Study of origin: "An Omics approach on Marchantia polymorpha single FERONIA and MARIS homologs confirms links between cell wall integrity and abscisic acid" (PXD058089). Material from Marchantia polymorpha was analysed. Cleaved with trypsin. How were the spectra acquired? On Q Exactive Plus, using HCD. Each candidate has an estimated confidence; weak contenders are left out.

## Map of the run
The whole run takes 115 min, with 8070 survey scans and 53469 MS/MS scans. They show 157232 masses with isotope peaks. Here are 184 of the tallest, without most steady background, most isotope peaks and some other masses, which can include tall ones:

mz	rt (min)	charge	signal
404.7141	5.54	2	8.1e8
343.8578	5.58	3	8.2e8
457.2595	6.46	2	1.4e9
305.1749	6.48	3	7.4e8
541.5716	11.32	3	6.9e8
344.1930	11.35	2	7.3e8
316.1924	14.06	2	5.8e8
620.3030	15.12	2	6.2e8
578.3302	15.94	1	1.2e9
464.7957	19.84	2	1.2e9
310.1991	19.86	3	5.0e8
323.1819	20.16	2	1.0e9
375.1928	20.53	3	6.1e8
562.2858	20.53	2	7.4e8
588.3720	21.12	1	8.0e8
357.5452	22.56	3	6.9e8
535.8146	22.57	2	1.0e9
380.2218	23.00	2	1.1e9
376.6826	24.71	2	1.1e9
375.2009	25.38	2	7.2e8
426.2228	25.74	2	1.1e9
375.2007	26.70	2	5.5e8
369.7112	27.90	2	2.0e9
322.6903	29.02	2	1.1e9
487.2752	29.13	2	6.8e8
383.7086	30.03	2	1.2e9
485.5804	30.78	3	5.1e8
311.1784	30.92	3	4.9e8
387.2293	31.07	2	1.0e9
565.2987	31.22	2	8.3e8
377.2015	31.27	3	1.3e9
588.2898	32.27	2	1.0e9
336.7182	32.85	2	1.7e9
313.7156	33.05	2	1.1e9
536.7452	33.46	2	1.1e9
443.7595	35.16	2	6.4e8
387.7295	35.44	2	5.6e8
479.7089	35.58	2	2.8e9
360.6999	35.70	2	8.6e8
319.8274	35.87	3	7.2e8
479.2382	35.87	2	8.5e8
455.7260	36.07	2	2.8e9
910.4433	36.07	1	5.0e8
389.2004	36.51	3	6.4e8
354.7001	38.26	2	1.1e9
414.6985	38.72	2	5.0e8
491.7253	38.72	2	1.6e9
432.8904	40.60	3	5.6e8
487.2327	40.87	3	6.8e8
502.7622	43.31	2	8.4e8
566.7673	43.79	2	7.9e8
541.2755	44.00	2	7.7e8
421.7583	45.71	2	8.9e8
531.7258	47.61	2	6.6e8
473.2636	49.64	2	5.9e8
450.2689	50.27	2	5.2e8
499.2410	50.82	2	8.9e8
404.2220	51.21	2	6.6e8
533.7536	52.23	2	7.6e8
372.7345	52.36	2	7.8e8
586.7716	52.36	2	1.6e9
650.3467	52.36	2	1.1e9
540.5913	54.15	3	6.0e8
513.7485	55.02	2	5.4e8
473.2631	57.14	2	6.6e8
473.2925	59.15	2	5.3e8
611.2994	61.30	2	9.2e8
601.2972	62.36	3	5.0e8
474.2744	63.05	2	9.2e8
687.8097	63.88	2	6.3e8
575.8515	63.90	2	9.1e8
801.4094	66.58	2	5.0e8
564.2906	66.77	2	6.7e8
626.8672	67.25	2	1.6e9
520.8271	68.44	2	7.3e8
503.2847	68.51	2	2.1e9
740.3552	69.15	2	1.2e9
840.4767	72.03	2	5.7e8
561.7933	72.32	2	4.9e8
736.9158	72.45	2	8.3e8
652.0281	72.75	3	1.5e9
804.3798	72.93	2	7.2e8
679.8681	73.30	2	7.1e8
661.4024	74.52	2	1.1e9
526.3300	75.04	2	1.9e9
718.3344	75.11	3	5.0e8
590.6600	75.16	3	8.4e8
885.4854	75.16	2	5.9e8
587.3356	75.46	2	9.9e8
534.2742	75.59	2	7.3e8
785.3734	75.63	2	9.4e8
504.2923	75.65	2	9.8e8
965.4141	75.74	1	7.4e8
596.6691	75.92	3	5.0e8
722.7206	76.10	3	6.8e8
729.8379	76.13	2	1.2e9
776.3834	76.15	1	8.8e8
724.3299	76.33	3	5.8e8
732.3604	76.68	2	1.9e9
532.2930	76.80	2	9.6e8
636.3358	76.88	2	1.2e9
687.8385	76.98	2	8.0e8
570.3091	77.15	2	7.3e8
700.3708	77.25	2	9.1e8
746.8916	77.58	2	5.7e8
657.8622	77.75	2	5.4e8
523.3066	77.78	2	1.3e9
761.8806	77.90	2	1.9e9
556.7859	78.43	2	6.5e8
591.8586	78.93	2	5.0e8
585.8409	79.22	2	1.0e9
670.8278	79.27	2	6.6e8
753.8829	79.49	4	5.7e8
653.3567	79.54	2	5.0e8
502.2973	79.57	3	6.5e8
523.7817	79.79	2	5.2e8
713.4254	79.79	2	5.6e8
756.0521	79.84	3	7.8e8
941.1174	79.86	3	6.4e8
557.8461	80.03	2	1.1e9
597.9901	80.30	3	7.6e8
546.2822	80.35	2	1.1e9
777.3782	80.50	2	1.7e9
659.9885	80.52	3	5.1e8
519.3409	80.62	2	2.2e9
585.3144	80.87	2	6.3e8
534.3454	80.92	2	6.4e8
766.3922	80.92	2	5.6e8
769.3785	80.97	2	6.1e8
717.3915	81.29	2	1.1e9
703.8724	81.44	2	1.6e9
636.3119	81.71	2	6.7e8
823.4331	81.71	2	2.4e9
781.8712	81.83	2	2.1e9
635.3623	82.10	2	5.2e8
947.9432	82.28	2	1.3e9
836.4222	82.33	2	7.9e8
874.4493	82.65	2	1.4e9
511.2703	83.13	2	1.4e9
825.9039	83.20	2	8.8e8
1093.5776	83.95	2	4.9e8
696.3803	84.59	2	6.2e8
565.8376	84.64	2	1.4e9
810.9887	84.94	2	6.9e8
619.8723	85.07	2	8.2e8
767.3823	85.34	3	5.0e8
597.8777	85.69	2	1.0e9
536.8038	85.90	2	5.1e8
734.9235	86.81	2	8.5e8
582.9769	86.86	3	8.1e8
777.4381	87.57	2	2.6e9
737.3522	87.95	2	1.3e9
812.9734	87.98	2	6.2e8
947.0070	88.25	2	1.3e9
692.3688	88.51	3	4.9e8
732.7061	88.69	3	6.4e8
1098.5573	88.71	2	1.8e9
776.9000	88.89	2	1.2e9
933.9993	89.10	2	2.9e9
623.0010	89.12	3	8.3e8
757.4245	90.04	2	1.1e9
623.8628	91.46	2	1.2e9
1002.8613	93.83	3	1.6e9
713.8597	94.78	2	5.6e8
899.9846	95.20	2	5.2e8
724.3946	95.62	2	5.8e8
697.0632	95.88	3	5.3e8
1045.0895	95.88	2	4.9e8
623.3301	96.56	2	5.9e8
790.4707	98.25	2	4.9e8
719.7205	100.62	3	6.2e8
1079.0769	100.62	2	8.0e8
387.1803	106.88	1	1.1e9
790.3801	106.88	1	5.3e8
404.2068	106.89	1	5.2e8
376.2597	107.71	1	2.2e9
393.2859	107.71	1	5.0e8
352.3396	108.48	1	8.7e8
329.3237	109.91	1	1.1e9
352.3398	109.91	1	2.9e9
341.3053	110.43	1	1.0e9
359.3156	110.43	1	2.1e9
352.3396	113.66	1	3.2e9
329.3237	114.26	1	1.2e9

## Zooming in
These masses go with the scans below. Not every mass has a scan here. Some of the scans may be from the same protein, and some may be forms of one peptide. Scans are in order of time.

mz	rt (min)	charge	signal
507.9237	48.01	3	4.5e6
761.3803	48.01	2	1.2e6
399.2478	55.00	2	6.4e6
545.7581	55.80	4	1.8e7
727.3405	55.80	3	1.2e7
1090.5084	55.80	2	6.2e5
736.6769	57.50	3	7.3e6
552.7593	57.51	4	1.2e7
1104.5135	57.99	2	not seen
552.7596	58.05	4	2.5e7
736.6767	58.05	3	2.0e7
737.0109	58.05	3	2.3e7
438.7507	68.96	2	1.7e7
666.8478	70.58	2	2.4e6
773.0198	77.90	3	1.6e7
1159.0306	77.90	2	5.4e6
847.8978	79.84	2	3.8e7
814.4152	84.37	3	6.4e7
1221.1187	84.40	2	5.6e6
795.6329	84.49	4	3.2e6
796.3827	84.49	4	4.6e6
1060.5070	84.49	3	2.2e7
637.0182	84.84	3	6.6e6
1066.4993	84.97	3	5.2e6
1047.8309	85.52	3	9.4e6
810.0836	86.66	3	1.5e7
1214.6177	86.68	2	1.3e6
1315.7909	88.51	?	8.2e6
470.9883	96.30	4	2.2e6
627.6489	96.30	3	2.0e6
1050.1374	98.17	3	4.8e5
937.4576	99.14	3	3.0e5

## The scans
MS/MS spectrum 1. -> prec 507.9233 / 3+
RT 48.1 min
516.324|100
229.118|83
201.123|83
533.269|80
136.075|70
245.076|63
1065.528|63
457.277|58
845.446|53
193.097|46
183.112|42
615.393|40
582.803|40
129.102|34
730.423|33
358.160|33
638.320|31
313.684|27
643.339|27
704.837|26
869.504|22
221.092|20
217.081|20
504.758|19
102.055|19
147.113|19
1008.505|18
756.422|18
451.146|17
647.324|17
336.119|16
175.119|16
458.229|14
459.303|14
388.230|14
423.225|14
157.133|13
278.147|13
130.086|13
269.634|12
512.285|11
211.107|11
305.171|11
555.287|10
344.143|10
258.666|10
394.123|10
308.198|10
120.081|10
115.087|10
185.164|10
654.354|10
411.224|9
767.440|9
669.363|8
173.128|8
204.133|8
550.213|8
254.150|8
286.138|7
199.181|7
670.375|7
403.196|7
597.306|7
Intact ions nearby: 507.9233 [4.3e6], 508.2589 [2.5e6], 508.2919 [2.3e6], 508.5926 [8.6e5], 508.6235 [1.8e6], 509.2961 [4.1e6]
Ions assigned: 147.11 [y1] | 459.30 [y4] | 516.32 [y5] | 258.67 [y5++] | 615.39 [y6] | 308.20 [y6++] | 730.42 [y7] | 845.45 [y8] | 423.23 [y8++] | 1008.51 [y9] | 504.76 [y9++] | 1065.53 [y10] | 533.27 [y10++] | 582.80 [y11++] | 647.32 [y12++] | 704.84 [y13++] | 229.12 [b2] | 358.16 [b3] | 129.10 [y1-H2O] | 130.09 [y1-NH3] | 638.32 [y12-H2O++] | 211.11 [b2-H2O] | 201.12 [a2] | 193.10 [int. GY-CO] | 217.08 [int. DE-CO] | 221.09 [int. GY] | 245.08 [int. DE] | 286.14 [int. EVG] | 336.12 [int. GYD] | 344.14 [int. DEV] | 394.12 [int. YDD] | 451.15 [int. GYDD] | 102.06 [imm. E] | 136.08 [imm. Y]
Sequence: LDEVGYDDVGGVRK
Certainty: 0.99
From: a variant or close relative of Uncharacterized protein (AXG93_1200s1510, A0A176WJS4)

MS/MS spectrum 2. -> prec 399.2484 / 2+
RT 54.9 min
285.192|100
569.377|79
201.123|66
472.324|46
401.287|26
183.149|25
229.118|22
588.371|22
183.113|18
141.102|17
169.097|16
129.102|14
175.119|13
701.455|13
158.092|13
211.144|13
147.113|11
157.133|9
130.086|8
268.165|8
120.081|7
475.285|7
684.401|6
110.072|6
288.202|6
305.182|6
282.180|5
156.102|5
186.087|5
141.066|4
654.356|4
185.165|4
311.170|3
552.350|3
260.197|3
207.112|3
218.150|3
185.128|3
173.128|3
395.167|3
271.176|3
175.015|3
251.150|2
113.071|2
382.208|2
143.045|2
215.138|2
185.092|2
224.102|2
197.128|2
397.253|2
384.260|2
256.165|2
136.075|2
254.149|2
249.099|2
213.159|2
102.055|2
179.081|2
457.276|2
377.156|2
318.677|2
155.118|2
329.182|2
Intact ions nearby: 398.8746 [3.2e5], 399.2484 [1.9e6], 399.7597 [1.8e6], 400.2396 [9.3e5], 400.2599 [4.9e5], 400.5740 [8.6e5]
Ions assigned: 175.12 [y1] | 288.20 [y2] | 401.29 [y3] | 472.32 [y4] | 569.38 [y5] | 285.19 [y5++] | 684.40 [y6] | 229.12 [b2] | 158.09 [y1-NH3] | 271.18 [y2-NH3] | 384.26 [y3-NH3] | 552.35 [y5-NH3] | 201.12 [a2] | 141.10 [int. PA-CO] | 157.13 [int. AL-CO] | 169.10 [int. PA] | 185.13 [int. AL] | 282.18 [int. PAL]
Sequence: LDPALLR
Certainty: 0.50
Could also be: IDPALLR 0.50
These differ only by I and L, which have the same mass.
From: a variant or close relative of Uncharacterized protein (AXG93_1200s1510, A0A176WJS4)

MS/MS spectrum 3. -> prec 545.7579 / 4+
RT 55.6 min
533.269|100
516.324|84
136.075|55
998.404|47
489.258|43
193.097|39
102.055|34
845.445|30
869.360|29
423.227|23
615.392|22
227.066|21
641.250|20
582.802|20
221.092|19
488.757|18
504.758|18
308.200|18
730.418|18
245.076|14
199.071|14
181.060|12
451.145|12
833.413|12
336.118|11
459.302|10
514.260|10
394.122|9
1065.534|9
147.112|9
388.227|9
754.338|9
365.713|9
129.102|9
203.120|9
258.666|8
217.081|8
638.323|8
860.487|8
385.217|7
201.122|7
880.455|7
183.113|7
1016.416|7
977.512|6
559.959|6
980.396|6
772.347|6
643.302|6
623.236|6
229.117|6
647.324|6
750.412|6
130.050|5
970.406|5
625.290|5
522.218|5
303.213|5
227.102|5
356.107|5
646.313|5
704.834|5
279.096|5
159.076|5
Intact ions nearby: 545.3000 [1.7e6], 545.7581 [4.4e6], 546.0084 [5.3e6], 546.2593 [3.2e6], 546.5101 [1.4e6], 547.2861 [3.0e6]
Against scan 1, this peptide measures about 658.25 Da heavier. Shared peaks include that scan's y8, y8++, y9++, y10, y10++, y11++, y12++ and y13++. Moved by the same mass: scan 1's b3 to 1016.42 (b8 here).
Ions assigned: 147.11 [y1] | 303.21 [y2] | 459.30 [y4] | 516.32 [y5] | 258.67 [y5++] | 615.39 [y6] | 308.20 [y6++] | 730.42 [y7] | 365.71 [y7++] | 845.45 [y8] | 423.23 [y8++] | 504.76 [y9++] | 1065.53 [y10] | 533.27 [y10++] | 582.80 [y11++] | 647.32 [y12++] | 704.83 [y13++] | 559.96 [y15+++] | 245.08 [b2] | 772.35 [b6] | 1016.42 [b8] | 129.10 [y1-H2O] | 638.32 [y12-H2O++] | 227.07 [b2-H2O] | 356.11 [b3-H2O] | 641.25 [b5-H2O] | 754.34 [b6-H2O] | 869.36 [b7-H2O] | 998.40 [b8-H2O] | 102.06 [a1] | 217.08 [a2] | 193.10 [int. GY-CO] | 201.12 [int. LD-CO] | 221.09 [int. GY] | 229.12 [int. LD] | 279.10 [int. YD] | 336.12 [int. GYD] | 385.22 [int. RLD] | 394.12 [int. YDD] | 451.15 [int. GYDD] | 514.26 [int. ERLD] | 136.08 [imm. Y]
Sequence: EDEERLDEVGYDDVGGVRK
Certainty: 0.99
From: a variant or close relative of Uncharacterized protein (AXG93_1200s1510, A0A176WJS4)

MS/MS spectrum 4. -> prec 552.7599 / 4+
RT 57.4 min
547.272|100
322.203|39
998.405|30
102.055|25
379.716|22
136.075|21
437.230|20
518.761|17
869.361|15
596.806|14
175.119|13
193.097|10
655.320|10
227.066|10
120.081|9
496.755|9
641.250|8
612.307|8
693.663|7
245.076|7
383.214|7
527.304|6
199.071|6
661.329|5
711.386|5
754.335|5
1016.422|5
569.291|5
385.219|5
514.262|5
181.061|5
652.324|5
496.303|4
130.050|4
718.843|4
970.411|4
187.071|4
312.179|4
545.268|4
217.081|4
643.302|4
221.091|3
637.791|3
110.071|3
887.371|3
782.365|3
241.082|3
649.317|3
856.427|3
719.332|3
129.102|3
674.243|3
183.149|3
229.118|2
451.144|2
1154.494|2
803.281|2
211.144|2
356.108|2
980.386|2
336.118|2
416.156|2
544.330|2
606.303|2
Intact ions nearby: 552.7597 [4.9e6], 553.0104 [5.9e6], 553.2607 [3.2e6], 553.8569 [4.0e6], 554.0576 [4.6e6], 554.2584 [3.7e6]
Ions assigned: 175.12 [y1] | 544.33 [y5] | 322.20 [y6++] | 379.72 [y7++] | 437.23 [y8++] | 518.76 [y9++] | 547.27 [y10++] | 596.81 [y11++] | 661.33 [y12++] | 718.84 [y13++] | 569.29 [y15+++] | 612.31 [y16+++] | 655.32 [y17+++] | 693.66 [y18+++] | 245.08 [b2] | 887.37 [b7] | 1016.42 [b8] | 527.30 [y5-NH3] | 856.43 [y8-NH3] | 652.32 [y12-H2O++] | 227.07 [b2-H2O] | 356.11 [b3-H2O] | 641.25 [b5-H2O] | 754.34 [b6-H2O] | 869.36 [b7-H2O] | 998.41 [b8-H2O] | 1154.49 [b10-H2O] | 102.06 [a1] | 217.08 [a2] | 193.10 [int. GY-CO] | 221.09 [int. GY] | 229.12 [int. LD] | 336.12 [int. GYD] | 385.22 [int. RLD] | 451.14 [int. GYDD] | 514.26 [int. ERLD] | 136.08 [imm. Y]
Sequence: EDEERLDEVGYDDVGGVRR
Certainty: 0.99
From: Uncharacterized protein (AXG93_1200s1510, A0A176WJS4)
Likely interfering peptide: YDHEEEEGEDDFSQLAHR, 4+, precursor 552.23. Ions: 312.18 [y2] | 383.21 [y3] | 416.16 [b3] | 674.24 [b5] | 711.39 [y6] | 803.28 [b6]

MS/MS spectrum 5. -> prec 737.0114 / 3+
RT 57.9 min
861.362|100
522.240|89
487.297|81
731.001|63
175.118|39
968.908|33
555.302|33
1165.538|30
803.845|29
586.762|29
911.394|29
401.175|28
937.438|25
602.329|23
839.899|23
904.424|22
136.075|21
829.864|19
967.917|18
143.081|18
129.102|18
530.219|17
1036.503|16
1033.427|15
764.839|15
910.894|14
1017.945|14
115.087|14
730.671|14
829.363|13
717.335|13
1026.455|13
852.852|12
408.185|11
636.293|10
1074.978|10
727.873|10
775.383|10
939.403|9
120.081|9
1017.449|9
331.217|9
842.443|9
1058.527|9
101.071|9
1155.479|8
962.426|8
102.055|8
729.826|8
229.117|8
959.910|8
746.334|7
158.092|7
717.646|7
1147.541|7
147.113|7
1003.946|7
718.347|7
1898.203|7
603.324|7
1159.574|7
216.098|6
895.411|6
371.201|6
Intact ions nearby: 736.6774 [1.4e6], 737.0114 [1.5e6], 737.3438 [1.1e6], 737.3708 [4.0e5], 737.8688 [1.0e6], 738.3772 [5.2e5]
Ions assigned: 175.12 [y1] | 487.30 [y5] | 602.33 [y6] | 937.44 [y9] | 1036.50 [y10] | 1165.54 [y11] | 775.38 [y14++] | 839.90 [y15++] | 904.42 [y16++] | 1026.46 [y18++] | 401.18 [b3] | 530.22 [b4] | 408.19 [b6++] | 522.24 [b8++] | 586.76 [b9++] | 636.29 [b10++] | 746.33 [b12++] | 803.85 [b13++] | 861.36 [b14++] | 910.89 [b15++] | 939.40 [b16++] | 967.92 [b17++] | 1017.45 [b18++] | 158.09 [y1-NH3] | 371.20 [y4-NH3] | 1147.54 [y11-H2O] | 895.41 [y16-H2O++] | 1017.95 [y18-NH3++] | 1155.48 [b9-NH3] | 852.85 [b14-NH3++] | 730.67 [parent-H2O+++] | 731.00 [parent-NH3+++] | 229.12 [int. LD] | 102.06 [imm. E] | 136.08 [imm. Y] | 911.39 [b15++ 13C]
Sequence: REDEERLDEVGYDDVGGVR at M+1
Certainty: 0.99
From: Uncharacterized protein (AXG93_1200s1510, A0A176WJS4)

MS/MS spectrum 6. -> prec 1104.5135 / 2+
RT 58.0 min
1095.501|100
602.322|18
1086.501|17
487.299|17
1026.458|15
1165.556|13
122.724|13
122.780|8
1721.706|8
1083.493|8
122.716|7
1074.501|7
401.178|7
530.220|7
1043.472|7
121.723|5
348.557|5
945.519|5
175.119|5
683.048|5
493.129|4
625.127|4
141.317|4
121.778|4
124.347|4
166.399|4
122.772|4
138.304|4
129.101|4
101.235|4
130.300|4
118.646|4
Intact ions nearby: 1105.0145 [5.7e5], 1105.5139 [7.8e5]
Ions assigned: 175.12 [y1] | 487.30 [y5] | 602.32 [y6] | 1165.56 [y11] | 1026.46 [y18++] | 401.18 [b3] | 530.22 [b4] | 1043.47 [b8] | 1721.71 [b14] | 1095.50 [parent-H2O++]
Sequence: REDEERLDEVGYDDVGGVR
Certainty: 0.90
From: Uncharacterized protein (AXG93_1200s1510, A0A176WJS4)

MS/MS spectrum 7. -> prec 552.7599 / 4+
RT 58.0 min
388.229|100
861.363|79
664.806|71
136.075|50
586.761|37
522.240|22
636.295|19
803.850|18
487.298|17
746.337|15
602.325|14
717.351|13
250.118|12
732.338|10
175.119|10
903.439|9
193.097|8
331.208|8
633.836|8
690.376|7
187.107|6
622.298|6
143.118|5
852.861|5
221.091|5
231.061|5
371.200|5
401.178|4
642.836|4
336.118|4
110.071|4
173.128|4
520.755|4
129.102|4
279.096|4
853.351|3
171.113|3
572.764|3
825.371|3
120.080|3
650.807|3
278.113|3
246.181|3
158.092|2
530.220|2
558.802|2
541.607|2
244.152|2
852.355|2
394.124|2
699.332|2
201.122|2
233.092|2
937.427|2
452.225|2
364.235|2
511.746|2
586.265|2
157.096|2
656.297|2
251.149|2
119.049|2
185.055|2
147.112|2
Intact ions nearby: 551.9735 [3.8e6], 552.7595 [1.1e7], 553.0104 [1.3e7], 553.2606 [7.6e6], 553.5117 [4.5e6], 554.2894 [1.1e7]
The same neutral mass as scan 6, at another charge and at about the same time. Recurring here: scan 6's b3, b4, y1, y5 and y6.
Ions assigned: 175.12 [y1] | 331.21 [y3] | 388.23 [y4] | 487.30 [y5] | 244.15 [y5++] | 602.33 [y6] | 717.35 [y7] | 937.43 [y9] | 401.18 [b3] | 530.22 [b4] | 522.24 [b8++] | 586.76 [b9++] | 636.30 [b10++] | 664.81 [b11++] | 746.34 [b12++] | 803.85 [b13++] | 861.36 [b14++] | 158.09 [y1-NH3] | 371.20 [y4-NH3] | 656.30 [b11-NH3++] | 852.36 [b14-H2O++] | 129.10 [int. VG-CO] | 157.10 [int. VG] | 193.10 [int. GY-CO] | 221.09 [int. GY] | 231.06 [int. DD] | 279.10 [int. YD] | 336.12 [int. GYD] | 394.12 [int. YDD] | 136.08 [imm. Y]
Sequence: REDEERLDEVGYDDVGGVR
Certainty: 0.99
From: Uncharacterized protein (AXG93_1200s1510, A0A176WJS4)

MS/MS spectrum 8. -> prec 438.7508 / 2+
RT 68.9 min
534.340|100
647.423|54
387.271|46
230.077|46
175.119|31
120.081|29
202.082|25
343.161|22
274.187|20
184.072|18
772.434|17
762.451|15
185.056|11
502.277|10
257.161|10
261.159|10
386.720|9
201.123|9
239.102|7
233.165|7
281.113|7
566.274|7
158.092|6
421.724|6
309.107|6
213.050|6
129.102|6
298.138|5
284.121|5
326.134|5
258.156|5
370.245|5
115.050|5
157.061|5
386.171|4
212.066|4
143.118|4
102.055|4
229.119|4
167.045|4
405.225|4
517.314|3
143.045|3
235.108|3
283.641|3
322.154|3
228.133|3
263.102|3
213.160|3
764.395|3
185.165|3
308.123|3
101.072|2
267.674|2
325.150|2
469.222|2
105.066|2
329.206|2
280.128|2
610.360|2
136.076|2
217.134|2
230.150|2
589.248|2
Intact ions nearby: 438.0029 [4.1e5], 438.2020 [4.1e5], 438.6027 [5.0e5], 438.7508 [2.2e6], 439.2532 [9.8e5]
Ions assigned: 175.12 [y1] | 274.19 [y2] | 387.27 [y3] | 534.34 [y4] | 267.67 [y4++] | 647.42 [y5] | 762.45 [y6] | 230.08 [b2] | 343.16 [b3] | 158.09 [y1-NH3] | 257.16 [y2-NH3] | 370.25 [y3-NH3] | 517.31 [y4-NH3] | 212.07 [b2-H2O] | 213.05 [b2-NH3] | 325.15 [b3-H2O] | 326.13 [b3-NH3] | 202.08 [a2] | 185.17 [int. LV-CO] | 201.12 [int. DL-CO] | 213.16 [int. LV] | 229.12 [int. DL] | 233.17 [int. LF-CO] | 261.16 [int. LF] | 120.08 [imm. F]
Sequence: NDLFLVR
Certainty: 0.99
From: a variant or close relative of Uncharacterized protein (AXG93_1200s1510, A0A176WJS4)

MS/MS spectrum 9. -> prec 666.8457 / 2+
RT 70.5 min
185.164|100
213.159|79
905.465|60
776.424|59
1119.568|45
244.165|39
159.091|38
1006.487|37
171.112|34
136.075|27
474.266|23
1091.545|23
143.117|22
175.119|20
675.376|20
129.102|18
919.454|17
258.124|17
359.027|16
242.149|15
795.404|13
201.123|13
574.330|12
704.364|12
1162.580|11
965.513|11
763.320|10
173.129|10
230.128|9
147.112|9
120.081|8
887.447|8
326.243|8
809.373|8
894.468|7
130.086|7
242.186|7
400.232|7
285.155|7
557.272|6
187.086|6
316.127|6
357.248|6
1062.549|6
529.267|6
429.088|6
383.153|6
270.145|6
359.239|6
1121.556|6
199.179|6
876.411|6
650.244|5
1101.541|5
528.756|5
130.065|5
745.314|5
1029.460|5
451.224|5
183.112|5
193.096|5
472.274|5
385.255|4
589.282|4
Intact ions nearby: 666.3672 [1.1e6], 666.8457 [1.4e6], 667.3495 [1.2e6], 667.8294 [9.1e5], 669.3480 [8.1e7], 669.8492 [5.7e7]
Ions assigned: 175.12 [y1] | 359.24 [y3] | 574.33 [y5] | 675.38 [y6] | 776.42 [y7] | 905.47 [y8] | 1091.55 [y9] | 1162.58 [y10] | 171.11 [b2] | 242.15 [b3] | 557.27 [b5] | 887.45 [y8-H2O] | 143.12 [a2] | 159.09 [imm. W]
Sequence: GLAWETTSQALR
Certainty: 0.90
From: RRM domain-containing protein (AXG93_673s1040, A0A176WIH5)
Likely interfering peptide: VILSSQTMDIPK, 2+, precursor 666.37. Ions: 147.11 [y1] | 213.16 [b2] | 244.17 [y2] | 326.24 [b3] | 357.25 [y3] | 472.27 [y4] | 704.36 [y6] | 919.45 [y8] | 1006.49 [y9] | 1119.57 [y10]

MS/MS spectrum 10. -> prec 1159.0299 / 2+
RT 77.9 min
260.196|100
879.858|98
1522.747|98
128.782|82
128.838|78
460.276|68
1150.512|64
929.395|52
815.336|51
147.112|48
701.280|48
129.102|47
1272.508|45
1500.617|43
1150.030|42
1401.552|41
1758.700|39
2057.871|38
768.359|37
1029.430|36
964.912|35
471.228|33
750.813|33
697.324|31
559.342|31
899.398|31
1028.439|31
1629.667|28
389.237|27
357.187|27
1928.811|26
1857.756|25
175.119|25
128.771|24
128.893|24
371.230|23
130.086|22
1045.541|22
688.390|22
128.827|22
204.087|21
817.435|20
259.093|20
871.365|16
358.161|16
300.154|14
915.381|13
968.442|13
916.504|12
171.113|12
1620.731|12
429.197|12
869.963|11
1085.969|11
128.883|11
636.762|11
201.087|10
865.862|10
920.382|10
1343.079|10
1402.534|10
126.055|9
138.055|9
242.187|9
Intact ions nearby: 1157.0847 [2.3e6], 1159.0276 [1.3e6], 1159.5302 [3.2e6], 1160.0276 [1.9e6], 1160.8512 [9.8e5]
Ions assigned: 147.11 [y1] | 260.20 [y2] | 389.24 [y3] | 460.28 [y4] | 559.34 [y5] | 688.39 [y6] | 817.44 [y7] | 916.50 [y8] | 1045.54 [y9] | 1620.73 [y14] | 357.19 [b3] | 471.23 [b4] | 697.32 [b6] | 768.36 [b7] | 899.40 [b8] | 1028.44 [b9] | 1272.51 [b11] | 636.76 [b11++] | 1401.55 [b12] | 701.28 [b12++] | 1500.62 [b13] | 750.81 [b13++] | 1629.67 [b14] | 815.34 [b14++] | 1758.70 [b15] | 879.86 [b15++] | 1857.76 [b16] | 929.40 [b16++] | 1928.81 [b17] | 964.91 [b17++] | 2057.87 [b18] | 1029.43 [b18++] | 1085.97 [b19++] | 129.10 [y1-H2O] | 130.09 [y1-NH3] | 242.19 [y2-H2O] | 371.23 [y3-H2O] | 920.38 [b16-H2O++] | 1150.03 [parent-H2O++] | 1150.51 [parent-NH3++] | 171.11 [int. VA] | 201.09 [int. AE] | 259.09 [int. EE] | 300.15 [int. EVA] | 358.16 [int. EVE] | 429.20 [int. EEVA]
Sequence: RAENPEAMEEDEVEEVAEIK
Certainty: 0.99
From: a variant or close relative of Uncharacterized protein (AXG93_1200s1510, A0A176WJS4)

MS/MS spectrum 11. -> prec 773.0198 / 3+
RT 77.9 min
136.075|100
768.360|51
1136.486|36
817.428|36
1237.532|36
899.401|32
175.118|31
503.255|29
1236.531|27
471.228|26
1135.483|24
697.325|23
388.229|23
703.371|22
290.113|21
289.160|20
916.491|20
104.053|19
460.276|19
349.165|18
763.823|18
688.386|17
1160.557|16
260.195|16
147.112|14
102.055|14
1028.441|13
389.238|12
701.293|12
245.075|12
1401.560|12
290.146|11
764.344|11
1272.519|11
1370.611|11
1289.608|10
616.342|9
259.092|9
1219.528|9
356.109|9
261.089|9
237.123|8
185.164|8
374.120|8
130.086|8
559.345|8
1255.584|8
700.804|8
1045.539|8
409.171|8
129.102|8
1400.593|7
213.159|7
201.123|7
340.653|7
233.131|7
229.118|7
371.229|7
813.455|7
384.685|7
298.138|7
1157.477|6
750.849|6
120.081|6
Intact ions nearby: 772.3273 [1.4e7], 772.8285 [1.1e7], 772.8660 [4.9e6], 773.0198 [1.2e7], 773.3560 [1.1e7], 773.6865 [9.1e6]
Same neutral mass as scan 10, in a different charge state and at about the same time. Recurring here: that scan's y2, y3, y4, y5, y6, y7, y8 and y9.
Ions assigned: 147.11 [y1] | 260.20 [y2] | 389.24 [y3] | 460.28 [y4] | 559.35 [y5] | 688.39 [y6] | 817.43 [y7] | 916.49 [y8] | 1045.54 [y9] | 1160.56 [y10] | 1289.61 [y11] | 471.23 [b4] | 697.33 [b6] | 349.17 [b6++] | 768.36 [b7] | 384.69 [b7++] | 899.40 [b8] | 1028.44 [b9] | 1157.48 [b10] | 1272.52 [b11] | 1401.56 [b12] | 129.10 [y1-H2O] | 130.09 [y1-NH3] | 371.23 [y3-H2O] | 340.65 [b6-NH3++] | 201.12 [int. EV-CO] | 229.12 [int. EV] | 245.08 [int. ED] | 259.09 [int. EE] | 261.09 [int. ME] | 298.14 [int. PEA] | 356.11 [int. EED-H2O] | 374.12 [int. EED] | 102.06 [imm. E] | 104.05 [imm. M]
Sequence: RAENPEAMEEDEVEEVAEIK
Certainty: 0.99
From: a variant or close relative of Uncharacterized protein (AXG93_1200s1510, A0A176WJS4)

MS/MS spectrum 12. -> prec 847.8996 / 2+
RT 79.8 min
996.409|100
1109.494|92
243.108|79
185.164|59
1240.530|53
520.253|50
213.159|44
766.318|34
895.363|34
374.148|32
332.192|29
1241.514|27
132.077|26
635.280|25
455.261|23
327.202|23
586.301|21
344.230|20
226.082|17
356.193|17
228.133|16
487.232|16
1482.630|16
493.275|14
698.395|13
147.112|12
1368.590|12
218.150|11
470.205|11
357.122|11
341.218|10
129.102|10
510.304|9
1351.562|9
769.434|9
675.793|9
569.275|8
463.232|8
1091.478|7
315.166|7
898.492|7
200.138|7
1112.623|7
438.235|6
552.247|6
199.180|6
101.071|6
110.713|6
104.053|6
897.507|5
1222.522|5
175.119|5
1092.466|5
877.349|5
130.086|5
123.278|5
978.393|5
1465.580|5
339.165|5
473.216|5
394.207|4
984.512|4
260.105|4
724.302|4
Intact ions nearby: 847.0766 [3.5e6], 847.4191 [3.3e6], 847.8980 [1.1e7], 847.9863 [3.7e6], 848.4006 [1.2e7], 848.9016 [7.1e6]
Ions assigned: 147.11 [y1] | 218.15 [y2] | 332.19 [y3] | 463.23 [y4] | 520.25 [y5] | 635.28 [y6] | 766.32 [y7] | 895.36 [y8] | 996.41 [y9] | 1109.49 [y10] | 1240.53 [y11] | 1368.59 [y12] | 1482.63 [y13] | 213.16 [b2] | 327.20 [b3] | 455.26 [b4] | 586.30 [b5] | 129.10 [y1-H2O] | 130.09 [y1-NH3] | 200.14 [y2-H2O] | 315.17 [y3-NH3] | 877.35 [y8-H2O] | 978.39 [y9-H2O] | 1091.48 [y10-H2O] | 1092.47 [y10-NH3] | 1222.52 [y11-H2O] | 1351.56 [y12-NH3] | 675.79 [y12-H2O++] | 438.24 [b4-NH3] | 569.28 [b5-NH3] | 185.16 [a2] | 228.13 [int. LN] | 243.11 [int. NQ] | 260.11 [int. QM] | 356.19 [int. LNQ] | 374.15 [int. NQM] | 487.23 [int. LNQM] | 101.07 [imm. Q] | 104.05 [imm. M]
Sequence: VLNQMLTEMDGMNAK
Certainty: 0.50
Could also be: VLNQMITEMDGMNAK 0.50
These differ only by I and L, which have the same mass.
From: a variant or close relative of Uncharacterized protein (AXG93_1200s1510, A0A176WJS4)

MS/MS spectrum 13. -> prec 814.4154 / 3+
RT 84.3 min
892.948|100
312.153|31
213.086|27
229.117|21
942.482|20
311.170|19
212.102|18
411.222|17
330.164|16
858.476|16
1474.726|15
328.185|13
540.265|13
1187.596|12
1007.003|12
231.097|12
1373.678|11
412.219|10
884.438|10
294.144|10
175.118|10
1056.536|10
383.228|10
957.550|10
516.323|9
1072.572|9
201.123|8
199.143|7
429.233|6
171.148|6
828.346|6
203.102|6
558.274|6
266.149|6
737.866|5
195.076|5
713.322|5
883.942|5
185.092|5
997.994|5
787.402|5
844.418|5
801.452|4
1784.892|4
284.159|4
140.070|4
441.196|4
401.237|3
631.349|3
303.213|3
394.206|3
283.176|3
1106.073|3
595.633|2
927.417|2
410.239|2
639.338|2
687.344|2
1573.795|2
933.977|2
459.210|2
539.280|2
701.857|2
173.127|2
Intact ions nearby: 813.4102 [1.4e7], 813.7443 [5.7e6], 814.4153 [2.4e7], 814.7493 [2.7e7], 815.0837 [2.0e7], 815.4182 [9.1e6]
Ions assigned: 175.12 [y1] | 303.21 [y2] | 516.32 [y4] | 631.35 [y5] | 801.45 [y7] | 858.48 [y8] | 957.55 [y9] | 1072.57 [y10] | 1187.60 [y11] | 1373.68 [y12] | 687.34 [y12++] | 1474.73 [y13] | 737.87 [y13++] | 1573.80 [y14] | 787.40 [y14++] | 844.42 [y15++] | 1784.89 [y16] | 892.95 [y16++] | 942.48 [y17++] | 1007.00 [y18++] | 1056.54 [y19++] | 1106.07 [y20++] | 231.10 [b2] | 330.16 [b3] | 429.23 [b4] | 558.27 [b5] | 883.94 [y16-H2O++] | 884.44 [y16-NH3++] | 997.99 [y18-H2O++] | 213.09 [b2-H2O] | 312.15 [b3-H2O] | 411.22 [b4-H2O] | 540.27 [b5-H2O] | 639.34 [b6-H2O] | 203.10 [a2] | 401.24 [a4] | 171.15 [int. VV-CO] | 173.13 [int. TV-CO] | 199.14 [int. VV] | 201.12 [int. TV] | 212.10 [int. PN] | 229.12 [int. VE] | 311.17 [int. VPN] | 328.19 [int. VVE] | 410.24 [int. VPNV] | 412.22 [int. PNVT] | 713.32 [int. PNVTWD]
Sequence: ETVVEVPNVTWDDVGGLDNVKR
Certainty: 0.99
From: a variant or close relative of Uncharacterized protein (AXG93_1200s1510, A0A176WJS4)

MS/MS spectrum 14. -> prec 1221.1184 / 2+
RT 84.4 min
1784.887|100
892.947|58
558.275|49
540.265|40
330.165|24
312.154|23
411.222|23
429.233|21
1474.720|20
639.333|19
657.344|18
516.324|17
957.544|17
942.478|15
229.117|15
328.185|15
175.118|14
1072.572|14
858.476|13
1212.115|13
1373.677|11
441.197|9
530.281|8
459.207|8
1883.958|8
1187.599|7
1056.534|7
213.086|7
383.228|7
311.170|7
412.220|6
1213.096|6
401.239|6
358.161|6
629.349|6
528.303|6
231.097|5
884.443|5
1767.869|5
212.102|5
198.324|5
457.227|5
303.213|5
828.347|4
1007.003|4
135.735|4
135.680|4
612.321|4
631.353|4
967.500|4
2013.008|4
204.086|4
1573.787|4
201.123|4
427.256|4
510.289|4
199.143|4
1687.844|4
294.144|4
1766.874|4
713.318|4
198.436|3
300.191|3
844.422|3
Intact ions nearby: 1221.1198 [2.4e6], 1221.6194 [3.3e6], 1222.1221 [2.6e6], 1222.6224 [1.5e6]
Same neutral mass as scan 13, in a different charge state and at about the same time. The peaks in common include that scan's y13, y14, y15++, y16, y16++, y17++, y18++ and y19++.
Ions assigned: 175.12 [y1] | 303.21 [y2] | 516.32 [y4] | 631.35 [y5] | 858.48 [y8] | 957.54 [y9] | 1072.57 [y10] | 1187.60 [y11] | 1373.68 [y12] | 1474.72 [y13] | 1573.79 [y14] | 1687.84 [y15] | 844.42 [y15++] | 1784.89 [y16] | 892.95 [y16++] | 1883.96 [y17] | 942.48 [y17++] | 2013.01 [y18] | 1007.00 [y18++] | 1056.53 [y19++] | 231.10 [b2] | 330.17 [b3] | 429.23 [b4] | 558.28 [b5] | 657.34 [b6] | 967.50 [b9] | 1766.87 [y16-H2O] | 1767.87 [y16-NH3] | 213.09 [b2-H2O] | 312.15 [b3-H2O] | 411.22 [b4-H2O] | 540.27 [b5-H2O] | 639.33 [b6-H2O] | 401.24 [a4] | 530.28 [a5] | 629.35 [a6] | 1212.12 [parent-H2O++] | 199.14 [int. VV] | 201.12 [int. TV] | 212.10 [int. PN] | 229.12 [int. VE] | 300.19 [int. TVV] | 311.17 [int. VPN] | 328.19 [int. VVE] | 412.22 [int. PNVT] | 427.26 [int. VVEV] | 713.32 [int. PNVTWD]
Sequence: ETVVEVPNVTWDDVGGLDNVKR
Certainty: 0.99
From: a variant or close relative of Uncharacterized protein (AXG93_1200s1510, A0A176WJS4)

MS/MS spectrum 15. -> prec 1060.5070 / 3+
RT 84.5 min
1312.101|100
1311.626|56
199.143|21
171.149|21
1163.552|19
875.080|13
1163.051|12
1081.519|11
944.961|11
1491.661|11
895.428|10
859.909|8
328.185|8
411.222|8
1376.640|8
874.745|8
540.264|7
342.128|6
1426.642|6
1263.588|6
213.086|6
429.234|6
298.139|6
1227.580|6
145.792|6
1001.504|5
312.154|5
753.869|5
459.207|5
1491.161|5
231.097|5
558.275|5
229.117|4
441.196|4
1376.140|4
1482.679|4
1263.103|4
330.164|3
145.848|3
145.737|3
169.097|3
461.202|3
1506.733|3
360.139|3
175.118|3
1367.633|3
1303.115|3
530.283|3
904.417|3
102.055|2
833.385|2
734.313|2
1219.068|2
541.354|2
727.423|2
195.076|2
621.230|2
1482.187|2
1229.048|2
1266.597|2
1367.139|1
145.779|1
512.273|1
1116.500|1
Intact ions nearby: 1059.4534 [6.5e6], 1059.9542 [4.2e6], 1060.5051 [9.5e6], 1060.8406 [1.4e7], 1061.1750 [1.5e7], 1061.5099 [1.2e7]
Ions assigned: 175.12 [y1] | 541.35 [y4] | 727.42 [y6] | 1163.55 [y9] | 1506.73 [y12] | 753.87 [y12++] | 859.91 [y14++] | 895.43 [y15++] | 944.96 [y16++] | 1001.50 [y17++] | 1081.52 [y18++] | 1163.05 [y19++] | 1227.58 [y20++] | 1311.63 [y22++] | 1376.14 [y23++] | 199.14 [b2] | 328.19 [b3] | 429.23 [b4] | 558.28 [b5] | 1219.07 [y20-NH3++] | 1367.14 [y23-H2O++] | 1367.63 [y23-NH3++] | 1482.19 [y25-H2O++] | 1482.68 [y25-NH3++] | 411.22 [b4-H2O] | 540.26 [b5-H2O] | 171.15 [a2] | 530.28 [a5] | 169.10 [int. PA] | 213.09 [int. PD] | 229.12 [int. VE] | 231.10 [int. ET] | 298.14 [int. EPA] | 312.15 [int. VET-H2O] | 330.16 [int. VET] | 342.13 [int. ETE-H2O] | 360.14 [int. ETE] | 459.21 [int. VETE] | 461.20 [int. PAEY] | 621.23 [int. PAEYC[+57.0215]] | 734.31 [int. PAEYC[+57.0215]I] | 102.06 [imm. E] | 1376.64 [y23++ 13C]
Sequence: VVETEPAEYC[+57.0215]IVAPDTEIFC[+57.0215]EGEPIRR
Certainty: 0.99
From: a variant or close relative of Uncharacterized protein (AXG93_1200s1510, A0A176WJS4)

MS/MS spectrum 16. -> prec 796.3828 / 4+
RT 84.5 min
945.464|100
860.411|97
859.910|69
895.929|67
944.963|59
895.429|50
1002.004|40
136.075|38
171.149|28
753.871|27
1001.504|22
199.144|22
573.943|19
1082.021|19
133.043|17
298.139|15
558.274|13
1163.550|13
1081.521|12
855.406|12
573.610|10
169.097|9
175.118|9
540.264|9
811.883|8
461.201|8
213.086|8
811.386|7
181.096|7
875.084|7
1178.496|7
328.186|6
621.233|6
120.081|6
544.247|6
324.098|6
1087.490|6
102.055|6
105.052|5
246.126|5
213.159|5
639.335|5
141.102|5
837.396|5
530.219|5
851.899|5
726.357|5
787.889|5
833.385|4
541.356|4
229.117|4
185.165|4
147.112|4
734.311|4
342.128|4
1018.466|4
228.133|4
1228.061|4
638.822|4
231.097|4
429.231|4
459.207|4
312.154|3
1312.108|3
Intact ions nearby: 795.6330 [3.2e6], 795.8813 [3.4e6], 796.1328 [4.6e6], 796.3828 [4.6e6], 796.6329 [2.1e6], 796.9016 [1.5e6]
Ions assigned: 175.12 [y1] | 541.36 [y4] | 1163.55 [y9] | 638.82 [y10++] | 753.87 [y12++] | 811.39 [y13++] | 859.91 [y14++] | 573.61 [y14+++] | 895.43 [y15++] | 944.96 [y16++] | 1001.50 [y17++] | 1081.52 [y18++] | 199.14 [b2] | 328.19 [b3] | 429.23 [b4] | 558.27 [b5] | 726.36 [b7] | 855.41 [b8] | 1018.47 [b9] | 1178.50 [b10] | 540.26 [b5-H2O] | 837.40 [b8-H2O] | 171.15 [a2] | 141.10 [int. PA-CO] | 169.10 [int. PA] | 185.17 [int. IV-CO] | 213.09 [int. PD] | 213.16 [int. IV] | 229.12 [int. VE] | 231.10 [int. ET] | 298.14 [int. EPA] | 324.10 [int. YC[+57.0215]] | 459.21 [int. VETE] | 461.20 [int. PAEY] | 621.23 [int. PAEYC[+57.0215]] | 734.31 [int. PAEYC[+57.0215]I] | 102.06 [imm. E] | 120.08 [imm. F] | 133.04 [imm. C(cam)] | 136.08 [imm. Y] | 573.94 [y14+++ 13C] | 811.88 [y13++ 13C] | 860.41 [y14++ 13C] | 895.93 [y15++ 13C] | 945.46 [y16++ 13C] | 1002.00 [y17++ 13C] | 1082.02 [y18++ 13C]
Sequence: VVETEPAEYC[+57.0215]IVAPDTEIFC[+57.0215]EGEPIRR at M+3
Certainty: 0.99
From: a variant or close relative of Uncharacterized protein (AXG93_1200s1510, A0A176WJS4)

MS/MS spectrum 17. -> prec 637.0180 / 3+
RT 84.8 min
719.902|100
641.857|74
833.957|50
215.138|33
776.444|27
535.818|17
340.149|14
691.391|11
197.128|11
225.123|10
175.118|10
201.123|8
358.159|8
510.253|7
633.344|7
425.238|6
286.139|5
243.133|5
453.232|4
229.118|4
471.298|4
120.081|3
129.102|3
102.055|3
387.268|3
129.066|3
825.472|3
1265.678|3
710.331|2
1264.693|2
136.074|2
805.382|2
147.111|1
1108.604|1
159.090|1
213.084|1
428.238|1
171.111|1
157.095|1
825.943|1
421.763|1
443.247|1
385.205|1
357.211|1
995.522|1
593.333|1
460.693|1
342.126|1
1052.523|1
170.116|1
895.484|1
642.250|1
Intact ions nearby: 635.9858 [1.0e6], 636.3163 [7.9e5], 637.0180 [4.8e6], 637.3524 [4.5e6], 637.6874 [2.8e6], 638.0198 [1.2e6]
Ions assigned: 175.12 [y1] | 387.27 [y3] | 421.76 [y7++] | 471.30 [y8++] | 535.82 [y9++] | 593.33 [y10++] | 641.86 [y11++] | 691.39 [y12++] | 719.90 [y13++] | 776.44 [y14++] | 833.96 [y15++] | 243.13 [b2] | 358.16 [b3] | 1264.69 [y11-H2O] | 1265.68 [y11-NH3] | 633.34 [y11-NH3++] | 225.12 [b2-H2O] | 340.15 [b3-H2O] | 453.23 [b4-H2O] | 510.25 [b5-H2O] | 102.06 [a1] | 215.14 [a2] | 129.10 [int. GV-CO] | 157.10 [int. GV] | 171.11 [int. IG] | 197.13 [int. VP] | 201.12 [int. ID-CO] | 213.08 [int. PD] | 229.12 [int. ID] | 286.14 [int. DIG] | 342.13 [int. PDE] | 385.21 [int. DIGV]
Sequence: EIDIGVPDEVGRLEVIR
Certainty: 0.99
From: a variant or close relative of Uncharacterized protein (AXG93_1200s1510, A0A176WJS4)

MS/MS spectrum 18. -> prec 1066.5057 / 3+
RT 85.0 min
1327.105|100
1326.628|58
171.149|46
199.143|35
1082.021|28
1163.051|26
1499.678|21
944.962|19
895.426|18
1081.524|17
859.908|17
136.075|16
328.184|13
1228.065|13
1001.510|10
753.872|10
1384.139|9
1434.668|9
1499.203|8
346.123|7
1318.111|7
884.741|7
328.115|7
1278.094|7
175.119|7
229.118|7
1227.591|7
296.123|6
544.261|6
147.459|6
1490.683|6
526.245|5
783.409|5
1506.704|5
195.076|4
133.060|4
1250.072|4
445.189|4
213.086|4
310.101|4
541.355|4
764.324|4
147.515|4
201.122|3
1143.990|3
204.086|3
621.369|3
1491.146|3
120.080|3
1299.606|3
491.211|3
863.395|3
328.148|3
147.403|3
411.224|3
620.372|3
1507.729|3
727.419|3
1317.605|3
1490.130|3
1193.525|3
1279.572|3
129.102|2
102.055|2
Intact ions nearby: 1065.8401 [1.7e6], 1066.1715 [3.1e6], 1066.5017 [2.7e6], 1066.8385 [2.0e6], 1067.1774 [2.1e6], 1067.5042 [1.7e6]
Ions assigned: 175.12 [y1] | 541.36 [y4] | 727.42 [y6] | 753.87 [y12++] | 859.91 [y14++] | 895.43 [y15++] | 944.96 [y16++] | 1001.51 [y17++] | 1081.52 [y18++] | 1163.05 [y19++] | 1227.59 [y20++] | 1278.09 [y21++] | 1326.63 [y22++] | 1384.14 [y23++] | 1434.67 [y24++] | 1499.20 [y25++] | 199.14 [b2] | 328.18 [b3] | 544.26 [b5] | 1317.61 [y22-H2O++] | 1318.11 [y22-NH3++] | 1490.68 [y25-NH3++] | 411.22 [b4-H2O] | 526.25 [b5-H2O] | 171.15 [a2] | 201.12 [int. VE-CO] | 213.09 [int. DP] | 229.12 [int. VE] | 328.12 [int. ETD-H2O] | 328.15 [int. PTE] | 346.12 [int. ETD] | 445.19 [int. VETD] | 491.21 [int. PTEY] | 764.32 [int. PTEYC[+57.0215]I] | 102.06 [imm. E] | 120.08 [imm. F] | 136.08 [imm. Y] | 1082.02 [y18++ 13C]
Sequence: VVETDPTEYC[+57.0215]IVAPDTEIFC[+57.0215]EGEPIRR at M+2
Certainty: 0.99
From: a variant or close relative of Uncharacterized protein (AXG93_1200s1510, A0A176WJS4)

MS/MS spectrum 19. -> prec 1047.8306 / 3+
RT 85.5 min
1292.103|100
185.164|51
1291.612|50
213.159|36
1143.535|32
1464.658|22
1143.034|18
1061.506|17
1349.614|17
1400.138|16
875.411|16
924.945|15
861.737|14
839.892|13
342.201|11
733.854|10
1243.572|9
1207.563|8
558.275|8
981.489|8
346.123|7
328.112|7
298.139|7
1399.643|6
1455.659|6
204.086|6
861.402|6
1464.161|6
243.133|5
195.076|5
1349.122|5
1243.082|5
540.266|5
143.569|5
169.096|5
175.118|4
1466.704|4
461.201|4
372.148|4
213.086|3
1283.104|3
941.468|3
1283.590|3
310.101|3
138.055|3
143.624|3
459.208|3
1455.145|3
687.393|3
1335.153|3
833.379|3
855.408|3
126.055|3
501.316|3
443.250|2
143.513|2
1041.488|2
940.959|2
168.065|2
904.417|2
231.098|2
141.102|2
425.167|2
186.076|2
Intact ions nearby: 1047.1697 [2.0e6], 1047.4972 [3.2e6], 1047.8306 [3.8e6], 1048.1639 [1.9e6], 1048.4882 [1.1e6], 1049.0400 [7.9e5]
Ions assigned: 175.12 [y1] | 687.39 [y6] | 1466.70 [y12] | 733.85 [y12++] | 839.89 [y14++] | 875.41 [y15++] | 924.95 [y16++] | 981.49 [y17++] | 1061.51 [y18++] | 1143.03 [y19++] | 1207.56 [y20++] | 1243.08 [y21++] | 1349.12 [y23++] | 1399.64 [y24++] | 1464.16 [y25++] | 213.16 [b2] | 342.20 [b3] | 443.25 [b4] | 558.28 [b5] | 855.41 [b8] | 1283.10 [y22-NH3++] | 1455.15 [y25-H2O++] | 1455.66 [y25-NH3++] | 540.27 [b5-H2O] | 185.16 [a2] | 1041.49 [parent-NH3+++] | 141.10 [int. PA-CO] | 169.10 [int. PA] | 213.09 [int. DP] | 231.10 [int. ET] | 243.13 [int. IE] | 298.14 [int. PAE] | 328.11 [int. ETD-H2O] | 346.12 [int. ETD] | 459.21 [int. IETD] | 461.20 [int. PAEY] | 1143.54 [y19++ 13C] | 1349.61 [y23++ 13C] | 1400.14 [y24++ 13C] | 1464.66 [y25++ 13C]
Sequence: VIETDPAEYC[+57.0215]IVAPDTEIFC[+57.0215]EGEAVRR at M+2
Certainty: 0.99
From: Uncharacterized protein (AXG93_1200s1510, A0A176WJS4)

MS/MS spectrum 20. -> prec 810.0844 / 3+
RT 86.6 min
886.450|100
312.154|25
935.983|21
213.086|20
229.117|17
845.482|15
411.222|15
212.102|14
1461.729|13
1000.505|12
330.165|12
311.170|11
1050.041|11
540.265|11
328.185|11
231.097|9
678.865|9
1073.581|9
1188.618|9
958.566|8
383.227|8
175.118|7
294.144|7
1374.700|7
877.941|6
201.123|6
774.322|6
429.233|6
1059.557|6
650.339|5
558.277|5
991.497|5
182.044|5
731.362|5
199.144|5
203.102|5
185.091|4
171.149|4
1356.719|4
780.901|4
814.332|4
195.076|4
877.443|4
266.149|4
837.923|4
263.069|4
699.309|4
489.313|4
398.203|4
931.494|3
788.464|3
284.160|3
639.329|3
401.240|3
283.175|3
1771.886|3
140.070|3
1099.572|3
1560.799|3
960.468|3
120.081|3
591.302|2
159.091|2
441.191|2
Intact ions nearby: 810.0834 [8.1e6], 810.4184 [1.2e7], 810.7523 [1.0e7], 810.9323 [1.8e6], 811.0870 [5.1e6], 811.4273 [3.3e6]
Ions assigned: 175.12 [y1] | 489.31 [y4] | 788.46 [y7] | 845.48 [y8] | 958.57 [y9] | 1188.62 [y11] | 1374.70 [y12] | 1461.73 [y13] | 731.36 [y13++] | 1560.80 [y14] | 780.90 [y14++] | 837.92 [y15++] | 1771.89 [y16] | 886.45 [y16++] | 935.98 [y17++] | 1000.51 [y18++] | 1050.04 [y19++] | 1099.57 [y20++] | 231.10 [b2] | 330.17 [b3] | 429.23 [b4] | 558.28 [b5] | 877.44 [y16-H2O++] | 877.94 [y16-NH3++] | 991.50 [y18-H2O++] | 213.09 [b2-H2O] | 312.15 [b3-H2O] | 411.22 [b4-H2O] | 540.27 [b5-H2O] | 639.33 [b6-H2O] | 203.10 [a2] | 401.24 [a4] | 171.15 [int. VV-CO] | 199.14 [int. VV] | 201.12 [int. TV] | 212.10 [int. PN] | 229.12 [int. VE] | 311.17 [int. VPN] | 328.19 [int. VVE] | 398.20 [int. PNVS] | 699.31 [int. PNVSWD] | 159.09 [imm. W]
Sequence: ETVVEVPNVSWDDIGGLESVKR
Certainty: 0.99
From: a variant or close relative of Uncharacterized protein (AXG93_1200s1510, A0A176WJS4)

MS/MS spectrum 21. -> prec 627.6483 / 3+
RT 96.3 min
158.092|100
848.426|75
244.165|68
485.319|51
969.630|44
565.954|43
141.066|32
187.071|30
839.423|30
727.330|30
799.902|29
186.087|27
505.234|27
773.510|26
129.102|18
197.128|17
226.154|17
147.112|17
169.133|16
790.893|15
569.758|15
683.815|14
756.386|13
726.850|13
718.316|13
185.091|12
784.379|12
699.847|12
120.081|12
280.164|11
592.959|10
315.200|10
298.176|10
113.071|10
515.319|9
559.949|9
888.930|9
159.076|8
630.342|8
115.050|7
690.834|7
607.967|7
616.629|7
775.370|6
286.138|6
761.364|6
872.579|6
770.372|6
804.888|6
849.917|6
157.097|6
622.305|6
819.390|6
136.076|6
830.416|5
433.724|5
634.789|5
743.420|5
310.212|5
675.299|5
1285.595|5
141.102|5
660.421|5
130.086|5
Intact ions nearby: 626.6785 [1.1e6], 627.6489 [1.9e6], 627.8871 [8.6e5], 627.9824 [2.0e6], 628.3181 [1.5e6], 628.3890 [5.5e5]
Ions assigned: 147.11 [y1] | 244.17 [y2] | 315.20 [y3] | 515.32 [y5] | 630.34 [y6] | 1285.60 [y11] | 699.85 [y12++] | 756.39 [y13++] | 799.90 [y14++] | 848.43 [y15++] | 565.95 [y15+++] | 186.09 [b2] | 129.10 [y1-H2O] | 130.09 [y1-NH3] | 226.15 [y2-H2O] | 298.18 [y3-NH3] | 634.79 [y11-NH3++] | 690.83 [y12-H2O++] | 790.89 [y14-H2O++] | 839.42 [y15-H2O++] | 158.09 [a2] | 157.10 [int. PS-CO] | 185.09 [int. PS] | 120.08 [imm. F]
Sequence: NAPSIIFIDEIDSIAPK and a calcium ion in place of two protons (+37.947 Da), position not fixed by the fragments
Certainty: 0.90
From: Uncharacterized protein (AXG93_1200s1510, A0A176WJS4)

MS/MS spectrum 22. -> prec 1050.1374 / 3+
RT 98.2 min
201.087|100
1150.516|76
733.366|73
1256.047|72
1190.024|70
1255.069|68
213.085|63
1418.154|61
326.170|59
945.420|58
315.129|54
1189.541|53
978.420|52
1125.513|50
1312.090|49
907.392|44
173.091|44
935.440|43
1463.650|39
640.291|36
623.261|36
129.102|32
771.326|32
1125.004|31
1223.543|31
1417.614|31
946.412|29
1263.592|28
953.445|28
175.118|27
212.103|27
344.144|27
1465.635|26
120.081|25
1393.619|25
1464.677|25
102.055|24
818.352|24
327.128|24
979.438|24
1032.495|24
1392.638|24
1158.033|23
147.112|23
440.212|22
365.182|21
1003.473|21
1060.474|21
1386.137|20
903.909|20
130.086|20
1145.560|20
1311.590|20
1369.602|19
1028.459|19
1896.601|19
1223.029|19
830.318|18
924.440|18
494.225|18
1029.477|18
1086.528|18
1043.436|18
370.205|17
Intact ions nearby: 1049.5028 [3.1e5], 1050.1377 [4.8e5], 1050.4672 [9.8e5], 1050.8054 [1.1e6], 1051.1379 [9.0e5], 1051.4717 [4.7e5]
Ions assigned: 147.11 [y1] | 365.18 [y3] | 494.23 [y4] | 623.26 [y5] | 907.39 [y7] | 978.42 [y8] | 1150.52 [y10] | 1263.59 [y11] | 1392.64 [y12] | 1463.65 [y13] | 903.91 [y16++] | 953.45 [y17++] | 1060.47 [y19++] | 1125.00 [y20++] | 1189.54 [y21++] | 1255.07 [y22++] | 1311.59 [y23++] | 1417.61 [y25++] | 945.42 [y25+++] | 201.09 [b2] | 315.13 [b3] | 640.29 [b6] | 771.33 [b7] | 1190.02 [b22++] | 129.10 [y1-H2O] | 130.09 [y1-NH3] | 1465.64 [y26-H2O++] | 173.09 [a2] | 212.10 [int. NP] | 213.09 [int. PD] | 326.17 [int. PDL] | 327.13 [int. NPD] | 344.14 [int. EDV] | 440.21 [int. NPDL] | 102.06 [imm. E] | 120.08 [imm. F] | 1125.51 [y20++ 13C] | 1312.09 [y23++ 13C]
Sequence: AENPDLMEEDVVDEVAEITAAHFEEAM[+15.9949]K
Certainty: 0.99
From: a variant or close relative of Uncharacterized protein (AXG93_1200s1510, A0A176WJS4)

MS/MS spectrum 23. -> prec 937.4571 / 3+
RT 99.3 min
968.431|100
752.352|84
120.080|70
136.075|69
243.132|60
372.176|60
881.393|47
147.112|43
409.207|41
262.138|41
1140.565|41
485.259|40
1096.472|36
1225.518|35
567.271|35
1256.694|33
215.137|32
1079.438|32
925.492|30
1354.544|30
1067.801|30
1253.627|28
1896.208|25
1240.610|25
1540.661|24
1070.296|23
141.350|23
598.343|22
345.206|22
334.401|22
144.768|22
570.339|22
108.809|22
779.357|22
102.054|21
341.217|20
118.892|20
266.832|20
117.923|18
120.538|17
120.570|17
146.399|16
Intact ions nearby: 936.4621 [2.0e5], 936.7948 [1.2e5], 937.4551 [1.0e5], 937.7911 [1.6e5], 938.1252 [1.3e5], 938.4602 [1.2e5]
Ions assigned: none
Sequence: no reliable match

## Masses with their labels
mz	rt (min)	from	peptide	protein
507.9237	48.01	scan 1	LDEVGYDDVGGVRK	a variant or close relative of Uncharacterized protein (A0A176WJS4)
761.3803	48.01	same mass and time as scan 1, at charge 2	LDEVGYDDVGGVRK	a variant or close relative of Uncharacterized protein (A0A176WJS4)
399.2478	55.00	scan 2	LDPALLR (I or L uncertain)	a variant or close relative of Uncharacterized protein (A0A176WJS4)
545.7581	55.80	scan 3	EDEERLDEVGYDDVGGVRK	a variant or close relative of Uncharacterized protein (A0A176WJS4)
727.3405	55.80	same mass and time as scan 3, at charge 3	EDEERLDEVGYDDVGGVRK	a variant or close relative of Uncharacterized protein (A0A176WJS4)
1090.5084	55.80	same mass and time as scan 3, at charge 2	EDEERLDEVGYDDVGGVRK	a variant or close relative of Uncharacterized protein (A0A176WJS4)
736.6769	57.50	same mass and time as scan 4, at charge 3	EDEERLDEVGYDDVGGVRR	Uncharacterized protein (A0A176WJS4)
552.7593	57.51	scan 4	EDEERLDEVGYDDVGGVRR	Uncharacterized protein (A0A176WJS4)
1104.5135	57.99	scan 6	REDEERLDEVGYDDVGGVR	Uncharacterized protein (A0A176WJS4)
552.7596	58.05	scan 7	REDEERLDEVGYDDVGGVR	Uncharacterized protein (A0A176WJS4)
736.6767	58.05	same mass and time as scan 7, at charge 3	REDEERLDEVGYDDVGGVR	Uncharacterized protein (A0A176WJS4)
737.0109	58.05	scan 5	REDEERLDEVGYDDVGGVR at M+1	Uncharacterized protein (A0A176WJS4)
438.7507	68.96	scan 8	NDLFLVR	a variant or close relative of Uncharacterized protein (A0A176WJS4)
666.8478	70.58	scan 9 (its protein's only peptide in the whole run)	GLAWETTSQALR	RRM domain-containing protein (A0A176WIH5) (rests on one peptide)
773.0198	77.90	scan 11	RAENPEAMEEDEVEEVAEIK	a variant or close relative of Uncharacterized protein (A0A176WJS4)
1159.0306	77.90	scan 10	RAENPEAMEEDEVEEVAEIK	a variant or close relative of Uncharacterized protein (A0A176WJS4)
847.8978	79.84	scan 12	VLNQMLTEMDGMNAK (I or L uncertain)	a variant or close relative of Uncharacterized protein (A0A176WJS4)
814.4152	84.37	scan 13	ETVVEVPNVTWDDVGGLDNVKR	a variant or close relative of Uncharacterized protein (A0A176WJS4)
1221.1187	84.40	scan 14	ETVVEVPNVTWDDVGGLDNVKR	a variant or close relative of Uncharacterized protein (A0A176WJS4)
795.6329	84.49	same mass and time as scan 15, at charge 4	VVETEPAEYC[+57.0215]IVAPDTEIFC[+57.0215]EGEPIRR	a variant or close relative of Uncharacterized protein (A0A176WJS4)
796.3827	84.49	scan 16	VVETEPAEYC[+57.0215]IVAPDTEIFC[+57.0215]EGEPIRR at M+3	a variant or close relative of Uncharacterized protein (A0A176WJS4)
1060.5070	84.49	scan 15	VVETEPAEYC[+57.0215]IVAPDTEIFC[+57.0215]EGEPIRR	a variant or close relative of Uncharacterized protein (A0A176WJS4)
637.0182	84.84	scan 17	EIDIGVPDEVGRLEVIR	a variant or close relative of Uncharacterized protein (A0A176WJS4)
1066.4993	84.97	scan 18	VVETDPTEYC[+57.0215]IVAPDTEIFC[+57.0215]EGEPIRR at M+2	a variant or close relative of Uncharacterized protein (A0A176WJS4)
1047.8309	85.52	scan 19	VIETDPAEYC[+57.0215]IVAPDTEIFC[+57.0215]EGEAVRR at M+2	Uncharacterized protein (A0A176WJS4)
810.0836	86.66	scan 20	ETVVEVPNVSWDDIGGLESVKR	a variant or close relative of Uncharacterized protein (A0A176WJS4)
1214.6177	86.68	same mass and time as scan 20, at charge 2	ETVVEVPNVSWDDIGGLESVKR	a variant or close relative of Uncharacterized protein (A0A176WJS4)
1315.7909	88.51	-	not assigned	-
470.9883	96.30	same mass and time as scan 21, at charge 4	NAPSIIFIDEIDSIAPK with a calcium ion in place of two protons (+37.947 Da); the site is not settled	Uncharacterized protein (A0A176WJS4)
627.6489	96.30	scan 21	NAPSIIFIDEIDSIAPK plus a calcium ion in place of two protons (+37.947 Da), site not determined	Uncharacterized protein (A0A176WJS4)
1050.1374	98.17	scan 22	AENPDLMEEDVVDEVAEITAAHFEEAM[+15.9949]K	a variant or close relative of Uncharacterized protein (A0A176WJS4)
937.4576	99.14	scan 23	not assigned	-

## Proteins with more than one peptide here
- Scans 1, 2, 3, 4, 5, 6, 7, 8, 10, 11, 12, 13, 14, 15, 16, 17, 18, 19, 20, 21 and 22: 16 peptides of Uncharacterized protein (AXG93_1200s1510, A0A176WJS4) or of its close relatives.